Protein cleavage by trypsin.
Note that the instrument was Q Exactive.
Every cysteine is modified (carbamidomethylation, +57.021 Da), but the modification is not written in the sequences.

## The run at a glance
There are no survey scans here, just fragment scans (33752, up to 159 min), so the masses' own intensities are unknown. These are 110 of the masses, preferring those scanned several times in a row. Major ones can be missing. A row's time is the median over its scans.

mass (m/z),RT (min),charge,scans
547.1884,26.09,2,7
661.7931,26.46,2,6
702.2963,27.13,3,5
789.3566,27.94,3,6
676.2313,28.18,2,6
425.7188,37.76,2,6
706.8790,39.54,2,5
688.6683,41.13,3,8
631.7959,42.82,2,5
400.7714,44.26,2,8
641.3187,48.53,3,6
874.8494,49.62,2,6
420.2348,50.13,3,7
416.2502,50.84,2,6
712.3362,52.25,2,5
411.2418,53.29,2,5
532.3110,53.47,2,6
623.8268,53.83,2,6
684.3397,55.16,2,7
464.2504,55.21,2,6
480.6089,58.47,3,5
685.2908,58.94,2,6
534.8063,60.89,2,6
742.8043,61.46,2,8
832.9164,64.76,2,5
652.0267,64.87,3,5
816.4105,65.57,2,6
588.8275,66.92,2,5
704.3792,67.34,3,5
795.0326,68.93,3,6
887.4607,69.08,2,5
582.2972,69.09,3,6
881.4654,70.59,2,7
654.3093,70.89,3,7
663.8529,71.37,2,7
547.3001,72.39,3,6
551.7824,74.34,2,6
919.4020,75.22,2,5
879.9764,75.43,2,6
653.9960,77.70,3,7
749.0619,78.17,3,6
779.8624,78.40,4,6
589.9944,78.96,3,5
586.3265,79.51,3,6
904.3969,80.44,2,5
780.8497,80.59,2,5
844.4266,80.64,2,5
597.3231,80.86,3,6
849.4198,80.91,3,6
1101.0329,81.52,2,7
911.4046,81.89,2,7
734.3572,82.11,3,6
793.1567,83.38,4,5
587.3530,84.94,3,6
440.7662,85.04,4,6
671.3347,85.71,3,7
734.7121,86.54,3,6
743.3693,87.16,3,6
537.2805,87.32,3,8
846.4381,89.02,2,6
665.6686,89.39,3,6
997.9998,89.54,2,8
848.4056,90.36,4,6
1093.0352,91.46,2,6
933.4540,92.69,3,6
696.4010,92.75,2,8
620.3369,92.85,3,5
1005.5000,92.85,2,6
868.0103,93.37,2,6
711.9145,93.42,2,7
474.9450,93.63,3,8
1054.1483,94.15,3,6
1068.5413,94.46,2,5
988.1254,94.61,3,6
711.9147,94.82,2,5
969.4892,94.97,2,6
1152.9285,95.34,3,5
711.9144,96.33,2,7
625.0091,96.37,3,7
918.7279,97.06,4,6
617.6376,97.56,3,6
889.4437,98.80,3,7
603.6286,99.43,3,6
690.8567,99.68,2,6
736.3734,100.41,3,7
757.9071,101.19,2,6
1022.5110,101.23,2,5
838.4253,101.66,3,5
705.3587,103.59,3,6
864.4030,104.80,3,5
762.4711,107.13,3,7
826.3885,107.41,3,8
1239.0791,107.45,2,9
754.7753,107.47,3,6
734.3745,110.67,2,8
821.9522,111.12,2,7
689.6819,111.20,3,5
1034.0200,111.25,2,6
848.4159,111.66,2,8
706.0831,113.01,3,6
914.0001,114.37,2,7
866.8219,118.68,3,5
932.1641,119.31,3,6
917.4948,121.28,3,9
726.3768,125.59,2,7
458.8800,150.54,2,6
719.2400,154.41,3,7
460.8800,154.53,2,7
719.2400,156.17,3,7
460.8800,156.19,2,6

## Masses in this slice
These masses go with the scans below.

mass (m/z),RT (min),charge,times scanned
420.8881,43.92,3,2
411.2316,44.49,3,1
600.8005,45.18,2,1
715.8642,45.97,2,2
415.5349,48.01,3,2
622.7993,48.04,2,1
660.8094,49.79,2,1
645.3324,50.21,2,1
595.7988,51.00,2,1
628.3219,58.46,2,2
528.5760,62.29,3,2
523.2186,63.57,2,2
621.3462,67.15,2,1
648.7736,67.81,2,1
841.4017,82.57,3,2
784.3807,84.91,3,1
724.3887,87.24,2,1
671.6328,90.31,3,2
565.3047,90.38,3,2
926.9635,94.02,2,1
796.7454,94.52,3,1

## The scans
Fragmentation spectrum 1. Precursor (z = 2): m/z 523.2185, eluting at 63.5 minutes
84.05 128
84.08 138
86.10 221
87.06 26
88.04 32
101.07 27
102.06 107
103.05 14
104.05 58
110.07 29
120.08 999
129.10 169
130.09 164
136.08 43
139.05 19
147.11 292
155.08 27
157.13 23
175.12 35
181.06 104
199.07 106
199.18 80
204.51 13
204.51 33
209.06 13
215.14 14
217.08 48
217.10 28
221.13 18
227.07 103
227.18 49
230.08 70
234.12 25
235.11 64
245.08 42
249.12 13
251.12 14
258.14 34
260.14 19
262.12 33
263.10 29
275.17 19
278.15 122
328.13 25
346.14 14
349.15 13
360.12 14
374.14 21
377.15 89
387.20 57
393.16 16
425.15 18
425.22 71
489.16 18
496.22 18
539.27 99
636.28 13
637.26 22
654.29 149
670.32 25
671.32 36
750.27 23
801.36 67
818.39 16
Fragment ions:
ion	m/z
y1	147.11
y2	278.15
y3	425.22
y4	539.27
y5	654.29
y6	801.36
b2	245.08
y1-18	129.10
y1-17	130.09
y2-18	260.14
y5-18	636.28
y5-17	637.26
b2-18	227.07
b3-18	374.14
b4-18	489.16
b6-18	750.27
a1	102.06
a2	217.08
DN internal	230.08
NF-28 internal	234.12
DF-28 internal	235.11
NF internal	262.12
DF internal	263.10
FDN internal	377.15
NFM internal	393.16
imm. E-18	84.05
imm. K-17	84.08
imm. N	87.06
imm. D	88.04
imm. M	104.05
imm. F	120.08
ID: EDFDNFMK 99%

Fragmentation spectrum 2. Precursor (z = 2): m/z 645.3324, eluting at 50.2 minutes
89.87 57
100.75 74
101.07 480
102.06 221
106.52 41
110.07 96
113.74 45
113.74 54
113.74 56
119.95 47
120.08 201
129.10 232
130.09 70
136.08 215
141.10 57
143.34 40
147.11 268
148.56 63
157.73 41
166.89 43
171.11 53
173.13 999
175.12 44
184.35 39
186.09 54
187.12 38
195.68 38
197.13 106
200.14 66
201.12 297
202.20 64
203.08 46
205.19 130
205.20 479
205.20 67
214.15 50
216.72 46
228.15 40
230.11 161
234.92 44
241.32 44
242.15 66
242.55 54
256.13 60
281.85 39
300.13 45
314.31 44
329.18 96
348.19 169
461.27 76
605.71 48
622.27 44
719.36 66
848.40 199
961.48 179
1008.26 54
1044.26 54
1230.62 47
Fragment ions:
ion	m/z
y1	147.11
y3	348.19
y4	461.27
y6	719.36
y7	848.40
y8	961.48
b2	201.12
b3	329.18
y1-18	129.10
y1-17	130.09
a2	173.13
imm. Q	101.07
imm. E	102.06
ID: TVQLEEEINSK 95%

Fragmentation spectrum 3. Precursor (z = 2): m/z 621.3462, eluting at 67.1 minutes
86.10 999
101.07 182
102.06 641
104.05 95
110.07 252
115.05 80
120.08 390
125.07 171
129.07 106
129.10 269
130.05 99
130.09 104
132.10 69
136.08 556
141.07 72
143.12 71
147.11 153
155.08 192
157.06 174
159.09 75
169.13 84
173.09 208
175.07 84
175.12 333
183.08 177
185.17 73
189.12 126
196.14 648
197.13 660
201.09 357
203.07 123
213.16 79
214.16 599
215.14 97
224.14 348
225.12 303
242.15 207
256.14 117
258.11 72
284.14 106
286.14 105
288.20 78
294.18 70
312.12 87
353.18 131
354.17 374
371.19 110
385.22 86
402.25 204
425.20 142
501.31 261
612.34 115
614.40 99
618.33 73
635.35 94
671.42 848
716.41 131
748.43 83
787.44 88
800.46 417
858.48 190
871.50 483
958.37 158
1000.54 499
Fragment ions:
ion	m/z
y1	175.12
y2	288.20
y3	402.25
y4	501.31
y5	614.40
y6	671.42
y7	800.46
y8	871.50
y9	1000.54
b2	242.15
b3	371.19
y3-17	385.22
b2-18	224.14
b2-17	225.12
b3-18	353.18
b3-17	354.17
b4-17	425.20
a1	101.07
a2	214.16
parent-18^2	612.34
EA-28 internal	173.09
EA-18 internal	183.08
LV-28 internal	185.17
EA internal	201.09
LV internal	213.16
AEG internal	258.11
imm. L/I	86.10
imm. E	102.06
ID: QLEAEGLVNLR 99%

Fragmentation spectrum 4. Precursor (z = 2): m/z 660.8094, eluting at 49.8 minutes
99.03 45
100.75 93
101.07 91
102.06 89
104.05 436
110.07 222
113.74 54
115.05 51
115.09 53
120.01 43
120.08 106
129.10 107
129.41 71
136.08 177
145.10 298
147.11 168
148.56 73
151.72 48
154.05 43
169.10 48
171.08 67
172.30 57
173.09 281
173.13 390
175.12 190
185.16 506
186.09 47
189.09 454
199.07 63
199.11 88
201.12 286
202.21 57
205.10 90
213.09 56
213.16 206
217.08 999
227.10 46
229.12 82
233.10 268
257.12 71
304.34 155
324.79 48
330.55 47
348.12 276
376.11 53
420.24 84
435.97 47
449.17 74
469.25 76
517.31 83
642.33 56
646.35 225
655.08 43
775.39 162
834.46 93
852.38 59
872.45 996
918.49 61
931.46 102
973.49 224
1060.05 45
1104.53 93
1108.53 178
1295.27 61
Fragment ions:
ion	m/z
y1	175.12
y4	517.31
y5	646.35
y6	775.39
y7	872.45
y8	973.49
y9	1104.53
b2	217.08
b3	348.12
b4	449.17
b2-18	199.07
a2	189.09
TP internal	199.11
MT-28 internal	205.10
PE internal	227.10
MT internal	233.10
imm. Q	101.07
imm. E	102.06
imm. M	104.05
ID: SEMTPEELTQR 99%

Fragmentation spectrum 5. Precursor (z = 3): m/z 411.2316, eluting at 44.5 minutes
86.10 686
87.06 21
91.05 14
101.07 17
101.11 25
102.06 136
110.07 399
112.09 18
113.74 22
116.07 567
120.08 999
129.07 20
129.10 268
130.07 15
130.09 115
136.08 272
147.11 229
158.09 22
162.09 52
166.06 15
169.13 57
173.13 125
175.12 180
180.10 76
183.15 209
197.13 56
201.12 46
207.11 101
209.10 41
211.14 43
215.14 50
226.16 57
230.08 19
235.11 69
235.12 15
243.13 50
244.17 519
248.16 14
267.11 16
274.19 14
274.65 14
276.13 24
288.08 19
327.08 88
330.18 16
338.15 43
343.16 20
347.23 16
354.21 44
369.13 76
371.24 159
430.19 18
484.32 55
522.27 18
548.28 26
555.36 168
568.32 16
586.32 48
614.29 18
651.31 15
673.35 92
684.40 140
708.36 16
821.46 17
Fragment ions:
ion	m/z
y1	175.12
y2	274.19
y3	371.24
y4	484.32
y5	555.36
y6	684.40
y7	821.46
b2	211.14
b5	548.28
b5^2	274.65
y1-17	158.09
y3-17	354.21
a2	183.15
EAH internal	338.15
imm. L/I	86.10
imm. E	102.06
imm. H	110.07
imm. R-17	112.09
ID: PLEAHEALPVR 99%

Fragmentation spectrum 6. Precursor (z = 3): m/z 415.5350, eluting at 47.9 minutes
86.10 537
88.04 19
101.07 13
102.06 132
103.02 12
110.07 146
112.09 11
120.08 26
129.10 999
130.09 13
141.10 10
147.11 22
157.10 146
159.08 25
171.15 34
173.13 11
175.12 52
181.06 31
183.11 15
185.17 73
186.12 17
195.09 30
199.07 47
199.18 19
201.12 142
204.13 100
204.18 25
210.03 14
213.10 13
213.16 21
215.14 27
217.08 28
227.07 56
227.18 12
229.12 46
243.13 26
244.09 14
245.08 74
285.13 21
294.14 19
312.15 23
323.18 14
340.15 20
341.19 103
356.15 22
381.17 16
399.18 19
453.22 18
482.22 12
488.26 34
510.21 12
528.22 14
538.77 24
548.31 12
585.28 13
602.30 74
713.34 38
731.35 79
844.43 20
Fragment ions:
ion	m/z
y1	147.11
y2	204.13
y3	341.19
y4	488.26
y5	602.30
y6	731.35
y7	844.43
b2	157.10
y1-17	130.09
y2-18	186.12
y3-18	323.18
y5-17	585.28
y6-18	713.34
a2	129.10
HG internal	195.09
VE-28 internal	201.12
LE-28 internal	215.14
ED-28 internal	217.08
ED-18 internal	227.07
VE internal	229.12
LE internal	243.13
EN internal	244.09
ED internal	245.08
FH internal	285.13
NFH internal	399.18
ENFH internal	528.22
imm. L/I	86.10
imm. D	88.04
imm. E	102.06
imm. H	110.07
imm. F	120.08
ID: GVEDLENFHGK 99%

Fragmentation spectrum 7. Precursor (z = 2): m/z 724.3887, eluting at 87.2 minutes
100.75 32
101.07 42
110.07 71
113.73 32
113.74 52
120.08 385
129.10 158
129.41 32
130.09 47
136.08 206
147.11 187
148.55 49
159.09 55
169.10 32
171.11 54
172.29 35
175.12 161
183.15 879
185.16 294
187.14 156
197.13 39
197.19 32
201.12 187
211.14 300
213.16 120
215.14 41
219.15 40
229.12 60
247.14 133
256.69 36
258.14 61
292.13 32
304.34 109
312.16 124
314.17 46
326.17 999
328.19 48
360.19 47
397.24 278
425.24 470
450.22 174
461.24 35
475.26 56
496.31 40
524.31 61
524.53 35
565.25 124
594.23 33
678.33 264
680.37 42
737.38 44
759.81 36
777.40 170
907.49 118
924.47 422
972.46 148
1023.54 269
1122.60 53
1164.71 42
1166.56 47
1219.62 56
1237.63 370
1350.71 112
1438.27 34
Fragment ions:
ion	m/z
y1	147.11
y4	450.22
y5	565.25
y6	678.33
y7	777.40
y8	924.47
y9	1023.54
y10	1122.60
y11	1237.63
y12	1350.71
b2	211.14
b3	326.17
b4	425.24
b5	524.31
y1-18	129.10
y1-17	130.09
y2-18	258.14
y11-18	1219.62
a2	183.15
a4	397.24
a5	496.31
VL-28 internal	185.16
LD-28 internal	201.12
VL internal	213.16
VF-28 internal	219.15
LD internal	229.12
VF internal	247.14
DVV internal	314.17
LDV internal	328.19
DVVF internal	461.24
FVLD internal	475.26
imm. F	120.08
ID: PLDVVFVLDSSEK 99%

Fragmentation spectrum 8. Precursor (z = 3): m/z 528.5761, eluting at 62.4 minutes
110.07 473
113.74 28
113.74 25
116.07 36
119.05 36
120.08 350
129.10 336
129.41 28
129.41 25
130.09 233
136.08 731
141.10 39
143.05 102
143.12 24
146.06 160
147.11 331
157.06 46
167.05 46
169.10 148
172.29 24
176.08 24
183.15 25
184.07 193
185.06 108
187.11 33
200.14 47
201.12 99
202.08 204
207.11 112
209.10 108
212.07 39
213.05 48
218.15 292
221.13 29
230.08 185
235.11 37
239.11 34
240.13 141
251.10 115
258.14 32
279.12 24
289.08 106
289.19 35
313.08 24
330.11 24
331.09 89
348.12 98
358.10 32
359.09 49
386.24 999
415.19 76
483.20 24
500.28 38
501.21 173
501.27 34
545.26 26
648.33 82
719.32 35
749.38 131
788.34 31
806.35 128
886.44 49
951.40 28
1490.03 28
Fragment ions:
ion	m/z
y1	147.11
y2	218.15
y3	289.19
y4	386.24
y5	501.27
y6	648.33
y7	749.38
y8	886.44
b2	230.08
y1-18	129.10
y1-17	130.09
y2-18	200.14
y2-17	201.12
b2-18	212.07
b2-17	213.05
a2	202.08
PA-28 internal	141.10
PA internal	169.10
SF-28 internal	207.11
AH internal	209.10
SF internal	235.11
HT internal	239.11
PAA internal	240.13
YS internal	251.10
HTFD internal	501.21
imm. H	110.07
imm. F	120.08
imm. Y	136.08
ID: NDYSFAHTFDPAAK 99%

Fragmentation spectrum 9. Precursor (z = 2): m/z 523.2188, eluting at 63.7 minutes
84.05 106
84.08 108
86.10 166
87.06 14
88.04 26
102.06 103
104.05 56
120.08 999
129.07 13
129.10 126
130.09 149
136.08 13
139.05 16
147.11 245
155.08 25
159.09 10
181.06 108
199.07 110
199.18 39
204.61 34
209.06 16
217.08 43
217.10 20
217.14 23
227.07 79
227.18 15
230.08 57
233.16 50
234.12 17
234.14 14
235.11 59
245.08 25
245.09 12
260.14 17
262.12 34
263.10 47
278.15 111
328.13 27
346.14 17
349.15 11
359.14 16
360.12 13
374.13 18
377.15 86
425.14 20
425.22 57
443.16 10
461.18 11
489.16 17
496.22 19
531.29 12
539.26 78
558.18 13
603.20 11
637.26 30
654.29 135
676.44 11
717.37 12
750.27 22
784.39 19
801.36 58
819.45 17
Same precursor as scan 1 and at about the same time. The peaks in common include scan 1's b2, y1, y2, y3, y4, y5 and y6.
Fragment ions:
ion	m/z
y1	147.11
y2	278.15
y3	425.22
y4	539.26
y5	654.29
y6	801.36
b2	245.08
y1-18	129.10
y1-17	130.09
y2-18	260.14
y5-17	637.26
b2-18	227.07
b3-18	374.13
b4-18	489.16
b5-18	603.20
b6-18	750.27
a1	102.06
a2	217.08
DN internal	230.08
NF-28 internal	234.12
DF-28 internal	235.11
NF internal	262.12
DF internal	263.10
FDN internal	377.15
imm. E-18	84.05
imm. K-17	84.08
imm. N	87.06
imm. D	88.04
imm. M	104.05
imm. F	120.08
ID: EDFDNFMK 99%

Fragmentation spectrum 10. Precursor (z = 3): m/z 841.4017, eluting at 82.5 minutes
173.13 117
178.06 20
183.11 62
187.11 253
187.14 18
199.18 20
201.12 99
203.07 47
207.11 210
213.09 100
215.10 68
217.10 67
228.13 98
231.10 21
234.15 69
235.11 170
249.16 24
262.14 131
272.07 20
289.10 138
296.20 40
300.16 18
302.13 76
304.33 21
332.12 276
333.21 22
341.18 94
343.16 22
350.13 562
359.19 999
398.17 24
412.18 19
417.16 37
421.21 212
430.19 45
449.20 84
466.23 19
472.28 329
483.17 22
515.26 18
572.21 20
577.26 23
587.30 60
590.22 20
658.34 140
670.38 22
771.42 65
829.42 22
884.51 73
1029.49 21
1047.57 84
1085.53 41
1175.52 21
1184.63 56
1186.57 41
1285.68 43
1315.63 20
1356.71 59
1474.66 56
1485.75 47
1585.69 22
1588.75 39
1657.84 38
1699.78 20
Fragment ions:
ion	m/z
y2	262.14
y3	359.19
y4	472.28
y5	587.30
y6	658.34
y7	771.42
y8	884.51
y9	1047.57
y10	1184.63
y11	1285.68
y12	1356.71
y13	1485.75
y15	1657.84
y15^2	829.42
b2	235.11
b3	350.13
b4	449.20
b5	577.26
y3-18	341.18
b2-18	217.10
b3-18	332.12
a2	207.11
a4	421.21
DV-28 internal	187.11
SD internal	203.07
PD internal	213.09
DV internal	215.10
VQ internal	228.13
QC internal	289.10
IAD internal	300.16
SDV internal	302.13
DVQ internal	343.16
QCQ internal	417.16
SDVQ internal	430.19
THYL internal	515.26
ID: FSDVQCQTAEATHYLIADIPDK 99%

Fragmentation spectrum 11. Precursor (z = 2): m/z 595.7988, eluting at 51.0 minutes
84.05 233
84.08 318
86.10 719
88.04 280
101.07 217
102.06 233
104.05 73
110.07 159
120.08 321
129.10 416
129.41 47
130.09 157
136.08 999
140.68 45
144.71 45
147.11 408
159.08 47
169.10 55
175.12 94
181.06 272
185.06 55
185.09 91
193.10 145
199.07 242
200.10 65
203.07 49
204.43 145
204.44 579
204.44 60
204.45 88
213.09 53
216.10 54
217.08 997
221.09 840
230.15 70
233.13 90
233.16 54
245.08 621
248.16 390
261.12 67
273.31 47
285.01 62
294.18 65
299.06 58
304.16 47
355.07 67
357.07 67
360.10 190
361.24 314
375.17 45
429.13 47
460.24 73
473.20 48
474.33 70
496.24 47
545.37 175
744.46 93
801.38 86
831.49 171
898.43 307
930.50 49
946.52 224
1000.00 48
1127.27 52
Fragment ions:
ion	m/z
y1	147.11
y2	248.16
y3	361.24
y4	474.33
y5	545.37
y7	744.46
y8	831.49
y9	946.52
b2	245.08
b3	360.10
y1-18	129.10
y1-17	130.09
y2-18	230.15
b4-18	429.13
a1	88.04
a2	217.08
imm. E-18	84.05
imm. K-17	84.08
imm. L/I	86.10
imm. Q	101.07
imm. E	102.06
ID: DEDSAQALLTK 99%

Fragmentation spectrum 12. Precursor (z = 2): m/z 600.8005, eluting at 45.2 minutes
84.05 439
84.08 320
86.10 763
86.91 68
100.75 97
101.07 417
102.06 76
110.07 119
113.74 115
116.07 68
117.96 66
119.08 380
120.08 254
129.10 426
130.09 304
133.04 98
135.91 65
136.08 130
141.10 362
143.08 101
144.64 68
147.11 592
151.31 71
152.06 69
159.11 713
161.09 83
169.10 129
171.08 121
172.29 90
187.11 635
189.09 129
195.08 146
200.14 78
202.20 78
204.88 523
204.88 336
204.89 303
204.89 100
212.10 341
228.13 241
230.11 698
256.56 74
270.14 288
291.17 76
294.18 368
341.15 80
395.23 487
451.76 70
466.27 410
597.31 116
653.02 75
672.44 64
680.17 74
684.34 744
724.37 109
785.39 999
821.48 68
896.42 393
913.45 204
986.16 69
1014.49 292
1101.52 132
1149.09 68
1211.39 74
Fragment ions:
ion	m/z
y1	147.11
y2	294.18
y3	395.23
y4	466.27
y5	597.31
y6	684.34
y7	785.39
y8	913.45
y9	1014.49
y10	1101.52
b2	187.11
y1-18	129.10
y1-17	130.09
y8-17	896.42
b2-18	169.10
b3-18	270.14
a2	159.11
ST-28 internal	161.09
ST-18 internal	171.08
ST internal	189.09
TQ-18 internal	212.10
TQ internal	230.11
imm. Q-17	84.05
imm. K-17	84.08
imm. Q	101.07
imm. F	120.08
ID: VSTQTSMATFK 99%

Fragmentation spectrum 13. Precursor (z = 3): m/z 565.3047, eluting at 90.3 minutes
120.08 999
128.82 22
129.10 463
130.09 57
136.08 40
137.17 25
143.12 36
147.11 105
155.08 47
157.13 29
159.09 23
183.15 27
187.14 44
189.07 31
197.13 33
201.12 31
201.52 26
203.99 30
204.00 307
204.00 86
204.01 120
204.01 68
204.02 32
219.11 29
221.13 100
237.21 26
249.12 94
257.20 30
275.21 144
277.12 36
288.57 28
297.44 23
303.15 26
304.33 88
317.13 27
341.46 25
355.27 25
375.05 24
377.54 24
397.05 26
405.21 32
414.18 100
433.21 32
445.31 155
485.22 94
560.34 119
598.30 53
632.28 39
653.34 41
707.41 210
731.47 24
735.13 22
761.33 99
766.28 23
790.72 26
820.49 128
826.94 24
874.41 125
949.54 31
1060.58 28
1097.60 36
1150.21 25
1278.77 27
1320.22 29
Fragment ions:
ion	m/z
y1	147.11
y2	275.21
y4	445.31
y5	560.34
y6	707.41
y7	820.49
y8	949.54
b6	598.30
b8	874.41
y1-18	129.10
y1-17	130.09
y2-18	257.20
a2	183.15
PG internal	155.08
GM internal	189.07
AF internal	219.11
FE-28 internal	249.12
FE internal	277.12
GMQ internal	317.13
PGMQ internal	414.18
IFDG internal	433.21
PGMQA internal	485.22
PGMQAF internal	632.28
imm. F	120.08
ID: LPGMQAFEIFDGIKK 99%

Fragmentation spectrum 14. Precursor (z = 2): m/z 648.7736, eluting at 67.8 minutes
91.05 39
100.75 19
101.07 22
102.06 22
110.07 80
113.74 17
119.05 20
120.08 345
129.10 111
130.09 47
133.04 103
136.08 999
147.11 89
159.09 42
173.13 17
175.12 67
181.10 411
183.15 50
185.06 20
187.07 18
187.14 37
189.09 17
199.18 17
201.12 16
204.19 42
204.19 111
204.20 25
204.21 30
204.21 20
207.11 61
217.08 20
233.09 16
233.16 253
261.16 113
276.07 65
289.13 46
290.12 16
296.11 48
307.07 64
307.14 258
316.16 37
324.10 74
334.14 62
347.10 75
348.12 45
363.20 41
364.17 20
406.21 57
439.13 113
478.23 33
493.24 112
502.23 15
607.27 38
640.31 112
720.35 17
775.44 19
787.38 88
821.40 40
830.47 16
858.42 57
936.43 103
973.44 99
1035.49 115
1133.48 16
Fragment ions:
ion	m/z
y1	147.11
y2	307.14
y3	406.21
y4	493.24
y5	640.31
y6	787.38
y7	858.42
y8	973.44
y9	1133.48
b2	324.10
b3	439.13
y1-18	129.10
y1-17	130.09
y2-18	289.13
y2-17	290.12
y8-18^2	478.23
a2	296.11
DA internal	187.07
CD internal	276.07
DAF internal	334.14
CDA internal	347.10
imm. F	120.08
imm. C(cam)	133.04
imm. Y	136.08
ID: YCDAFFSVCK 99%

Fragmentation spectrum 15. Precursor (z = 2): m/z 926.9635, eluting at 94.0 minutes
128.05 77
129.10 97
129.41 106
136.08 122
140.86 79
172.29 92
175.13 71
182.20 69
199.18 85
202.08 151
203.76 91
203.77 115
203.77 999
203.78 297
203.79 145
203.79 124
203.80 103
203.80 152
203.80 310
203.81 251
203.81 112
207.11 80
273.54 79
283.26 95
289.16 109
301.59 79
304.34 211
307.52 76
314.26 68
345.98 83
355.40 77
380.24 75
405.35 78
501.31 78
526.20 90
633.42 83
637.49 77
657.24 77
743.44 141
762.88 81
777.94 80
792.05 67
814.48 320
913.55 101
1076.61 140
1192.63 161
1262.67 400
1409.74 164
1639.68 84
Fragment ions:
ion	m/z
y3	289.16
y5	501.31
y7	743.44
y8	814.48
y9	913.55
y10	1076.61
y12	1262.67
y13	1409.74
b2	202.08
imm. Y	136.08
ID: NSGGQFADYVALELVGGR 99%

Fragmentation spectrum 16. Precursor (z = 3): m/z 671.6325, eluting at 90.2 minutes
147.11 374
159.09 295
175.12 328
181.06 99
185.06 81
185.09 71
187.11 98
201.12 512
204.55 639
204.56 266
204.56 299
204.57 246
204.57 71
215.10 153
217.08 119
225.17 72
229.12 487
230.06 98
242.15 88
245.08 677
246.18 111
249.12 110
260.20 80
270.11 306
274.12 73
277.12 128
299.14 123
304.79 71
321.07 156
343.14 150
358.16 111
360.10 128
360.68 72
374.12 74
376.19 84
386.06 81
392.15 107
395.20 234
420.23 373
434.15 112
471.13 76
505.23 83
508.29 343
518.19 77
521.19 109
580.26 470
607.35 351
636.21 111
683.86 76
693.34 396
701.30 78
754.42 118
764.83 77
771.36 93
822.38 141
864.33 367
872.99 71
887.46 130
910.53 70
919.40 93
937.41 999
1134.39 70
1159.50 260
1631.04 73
Fragment ions:
ion	m/z
y1	147.11
y2	260.20
y3	420.23
y4	580.26
y5	693.34
y6	822.38
y7	937.41
b2	229.12
b3	376.19
b4	505.23
b7	864.33
y7-18	919.40
a2	201.12
EDL internal	358.16
DED internal	360.10
EDE internal	374.12
FED internal	392.15
LCC internal	434.15
DELC internal	518.19
EFED internal	521.19
ID: VEFEDEDLVDELCCIK 99%

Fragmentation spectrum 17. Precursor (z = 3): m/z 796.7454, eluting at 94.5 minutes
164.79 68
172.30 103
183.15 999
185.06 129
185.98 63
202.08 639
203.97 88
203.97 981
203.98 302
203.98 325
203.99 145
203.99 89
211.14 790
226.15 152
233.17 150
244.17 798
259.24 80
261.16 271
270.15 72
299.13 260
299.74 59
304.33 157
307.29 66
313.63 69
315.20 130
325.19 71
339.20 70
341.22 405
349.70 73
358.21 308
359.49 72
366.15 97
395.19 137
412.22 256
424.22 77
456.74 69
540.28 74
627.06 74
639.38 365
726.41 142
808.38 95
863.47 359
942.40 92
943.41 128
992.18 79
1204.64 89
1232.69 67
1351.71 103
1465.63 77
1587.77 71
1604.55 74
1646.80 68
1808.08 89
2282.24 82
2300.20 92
Fragment ions:
ion	m/z
y2	244.17
y3	315.20
y6	639.38
y7	726.41
y8	863.47
y11	1204.64
y12	1351.71
b2	202.08
b3	299.13
b4	412.22
y2-18	226.15
b2-17	185.06
b4-17	395.19
NPL internal	325.19
PLF internal	358.21
YMA internal	366.15
FLY internal	424.22
ID: SNPLFLYMAFQNVHSPVQAPK 99%

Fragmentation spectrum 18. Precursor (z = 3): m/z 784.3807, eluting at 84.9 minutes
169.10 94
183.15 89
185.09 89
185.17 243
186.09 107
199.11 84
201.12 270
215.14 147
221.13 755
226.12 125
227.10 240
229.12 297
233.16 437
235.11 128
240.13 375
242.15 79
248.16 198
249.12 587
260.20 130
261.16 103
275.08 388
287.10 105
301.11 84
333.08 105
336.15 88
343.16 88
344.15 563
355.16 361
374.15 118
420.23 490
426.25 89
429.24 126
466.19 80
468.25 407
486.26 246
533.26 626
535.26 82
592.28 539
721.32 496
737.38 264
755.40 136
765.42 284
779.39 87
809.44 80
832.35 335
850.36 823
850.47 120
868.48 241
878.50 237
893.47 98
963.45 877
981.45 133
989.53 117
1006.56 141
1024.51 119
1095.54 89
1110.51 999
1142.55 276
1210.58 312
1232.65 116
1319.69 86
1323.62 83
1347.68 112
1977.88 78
Fragment ions:
ion	m/z
y2	260.20
y3	420.23
y4	535.26
y5	592.28
y6	721.32
y7	850.36
y8	963.45
y9	1110.51
y11	1323.62
b4	486.26
b7	755.40
b8	868.48
b10	1142.55
y7-18	832.35
b2-18	240.13
b4-18	468.25
b7-18	737.38
b8-18	850.47
PA internal	169.10
ID-28 internal	201.12
TL internal	215.14
ID internal	229.12
FI-28 internal	233.16
FI internal	261.16
CN internal	275.08
GDC internal	333.08
CNV internal	374.15
ID: EKIDPATLCNVFIEEGDCIK 99%
Probably mixed in: TFSPEQISSMVLTK (2+), giving y2 248.16, b2 249.12, b3 336.15, y7 765.42, y8 878.50, y9 1006.56, y11 1232.65, y12 1319.69

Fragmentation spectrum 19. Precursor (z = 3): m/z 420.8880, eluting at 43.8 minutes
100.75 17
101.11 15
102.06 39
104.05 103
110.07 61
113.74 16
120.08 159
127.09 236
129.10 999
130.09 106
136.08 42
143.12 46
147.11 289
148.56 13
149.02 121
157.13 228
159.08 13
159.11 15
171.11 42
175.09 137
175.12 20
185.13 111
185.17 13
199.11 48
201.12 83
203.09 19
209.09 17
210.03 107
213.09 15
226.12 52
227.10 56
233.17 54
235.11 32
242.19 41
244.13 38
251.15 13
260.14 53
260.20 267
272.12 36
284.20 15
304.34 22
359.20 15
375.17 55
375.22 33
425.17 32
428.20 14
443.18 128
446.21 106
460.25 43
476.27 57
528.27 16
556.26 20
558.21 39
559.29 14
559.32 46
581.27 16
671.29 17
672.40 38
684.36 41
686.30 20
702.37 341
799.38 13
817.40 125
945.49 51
Fragment ions:
ion	m/z
y1	147.11
y2	260.20
y3	375.22
y4	476.27
y6	702.37
y7	817.40
y8	945.49
b2	185.13
b5	559.29
y1-18	129.10
y1-17	130.09
y2-18	242.19
y6-18	684.36
y7-18	799.38
a2	157.13
MKD internal	375.17
DPET internal	443.18
AMKD internal	446.21
PETDL internal	556.26
imm. K	101.11
imm. E	102.06
imm. M	104.05
ID: IAMKDPETDLK 99%

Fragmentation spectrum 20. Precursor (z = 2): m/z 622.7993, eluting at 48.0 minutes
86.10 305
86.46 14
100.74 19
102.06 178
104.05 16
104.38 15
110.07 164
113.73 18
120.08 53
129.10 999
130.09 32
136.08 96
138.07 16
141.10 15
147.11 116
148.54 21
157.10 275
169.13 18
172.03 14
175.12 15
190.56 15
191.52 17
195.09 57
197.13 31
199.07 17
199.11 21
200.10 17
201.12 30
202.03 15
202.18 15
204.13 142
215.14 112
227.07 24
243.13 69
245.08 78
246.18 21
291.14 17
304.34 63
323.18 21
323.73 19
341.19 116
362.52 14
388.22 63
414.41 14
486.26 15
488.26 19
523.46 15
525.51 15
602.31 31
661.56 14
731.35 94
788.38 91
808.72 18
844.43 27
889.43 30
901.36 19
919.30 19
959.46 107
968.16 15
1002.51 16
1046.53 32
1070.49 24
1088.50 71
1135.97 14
Same neutral mass as scan 6, at another charge and at about the same time. Shared peaks include scan 6's b2, y1, y2, y3, y4, y5, y6 and y7.
Fragment ions:
ion	m/z
y1	147.11
y2	204.13
y3	341.19
y4	488.26
y5	602.31
y6	731.35
y7	844.43
y8	959.46
y9	1088.50
b2	157.10
y1-17	130.09
y3-18	323.18
y9-18	1070.49
a2	129.10
HG internal	195.09
LE-28 internal	215.14
ED-18 internal	227.07
LE internal	243.13
ED internal	245.08
imm. L/I	86.10
imm. E	102.06
imm. H	110.07
imm. F	120.08
ID: GVEDLENFHGK 99%

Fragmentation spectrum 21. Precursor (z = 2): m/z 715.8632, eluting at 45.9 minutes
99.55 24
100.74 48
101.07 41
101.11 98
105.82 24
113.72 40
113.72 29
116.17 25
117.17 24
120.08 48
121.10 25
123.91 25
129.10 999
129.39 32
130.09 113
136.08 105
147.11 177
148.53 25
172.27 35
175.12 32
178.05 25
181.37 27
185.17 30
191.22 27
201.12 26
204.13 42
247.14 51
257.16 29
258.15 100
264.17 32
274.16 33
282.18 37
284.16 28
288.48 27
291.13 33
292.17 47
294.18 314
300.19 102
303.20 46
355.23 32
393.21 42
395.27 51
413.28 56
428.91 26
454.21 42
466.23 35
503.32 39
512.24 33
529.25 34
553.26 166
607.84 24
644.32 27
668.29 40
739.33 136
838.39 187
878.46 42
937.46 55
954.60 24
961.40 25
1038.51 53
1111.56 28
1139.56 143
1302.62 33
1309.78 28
Fragment ions:
ion	m/z
y1	147.11
y2	294.18
y4	466.23
y5	553.26
y6	668.29
y7	739.33
y8	838.39
y9	937.46
y10	1038.51
y11	1139.56
y12	1302.62
b2	292.17
b3	393.21
b8	878.46
y1-18	129.10
y1-17	130.09
b2-18	274.16
a1	101.11
a2	264.17
TV internal	201.12
TVV-18 internal	282.18
TVV internal	300.19
imm. F	120.08
imm. Y	136.08
ID: KYTTVVADSGDFK 99%

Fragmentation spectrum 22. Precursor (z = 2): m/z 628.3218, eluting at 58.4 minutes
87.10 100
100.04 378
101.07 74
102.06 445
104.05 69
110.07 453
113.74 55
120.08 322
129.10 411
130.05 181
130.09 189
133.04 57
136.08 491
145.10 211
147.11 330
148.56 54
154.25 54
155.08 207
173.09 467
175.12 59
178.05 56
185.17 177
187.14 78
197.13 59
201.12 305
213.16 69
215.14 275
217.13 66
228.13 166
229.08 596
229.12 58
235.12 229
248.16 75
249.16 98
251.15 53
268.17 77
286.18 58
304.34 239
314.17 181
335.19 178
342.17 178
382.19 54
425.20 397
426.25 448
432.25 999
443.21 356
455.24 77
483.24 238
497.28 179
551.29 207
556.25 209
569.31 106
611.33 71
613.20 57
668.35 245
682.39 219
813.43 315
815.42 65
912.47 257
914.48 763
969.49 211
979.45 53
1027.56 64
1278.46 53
Fragment ions:
ion	m/z
y1	147.11
y2	248.16
y3	335.19
y4	432.25
y5	569.31
y6	682.39
y7	813.43
y8	914.48
y9	1027.56
b1	100.04
b2	229.08
b3	342.17
b4	443.21
y1-18	129.10
y1-17	130.09
y5-18	551.29
b4-18	425.20
b5-18	556.25
a3	314.17
IT-28 internal	187.14
IT-18 internal	197.13
IT internal	215.14
HP internal	235.12
LH internal	251.15
MLH internal	382.19
TMLH internal	483.24
imm. E	102.06
imm. M	104.05
imm. H	110.07
ID: [Acetyl]-GEITMLHPSTK 99%

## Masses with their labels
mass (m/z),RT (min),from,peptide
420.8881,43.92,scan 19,IAMKDPETDLK
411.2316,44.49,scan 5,PLEAHEALPVR
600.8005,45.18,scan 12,VSTQTSMATFK
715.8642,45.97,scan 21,KYTTVVADSGDFK
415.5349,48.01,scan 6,GVEDLENFHGK
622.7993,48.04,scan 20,GVEDLENFHGK
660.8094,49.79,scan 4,SEMTPEELTQR
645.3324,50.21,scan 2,TVQLEEEINSK
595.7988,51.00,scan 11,DEDSAQALLTK
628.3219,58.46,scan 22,[Acetyl]-GEITMLHPSTK
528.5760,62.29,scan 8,NDYSFAHTFDPAAK
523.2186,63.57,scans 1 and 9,EDFDNFMK
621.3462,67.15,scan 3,QLEAEGLVNLR
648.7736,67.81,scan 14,YCDAFFSVCK
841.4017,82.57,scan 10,FSDVQCQTAEATHYLIADIPDK
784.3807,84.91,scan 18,EKIDPATLCNVFIEEGDCIK
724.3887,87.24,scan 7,PLDVVFVLDSSEK
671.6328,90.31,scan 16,VEFEDEDLVDELCCIK
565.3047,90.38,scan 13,LPGMQAFEIFDGIKK
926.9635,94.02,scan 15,NSGGQFADYVALELVGGR
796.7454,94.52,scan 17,SNPLFLYMAFQNVHSPVQAPK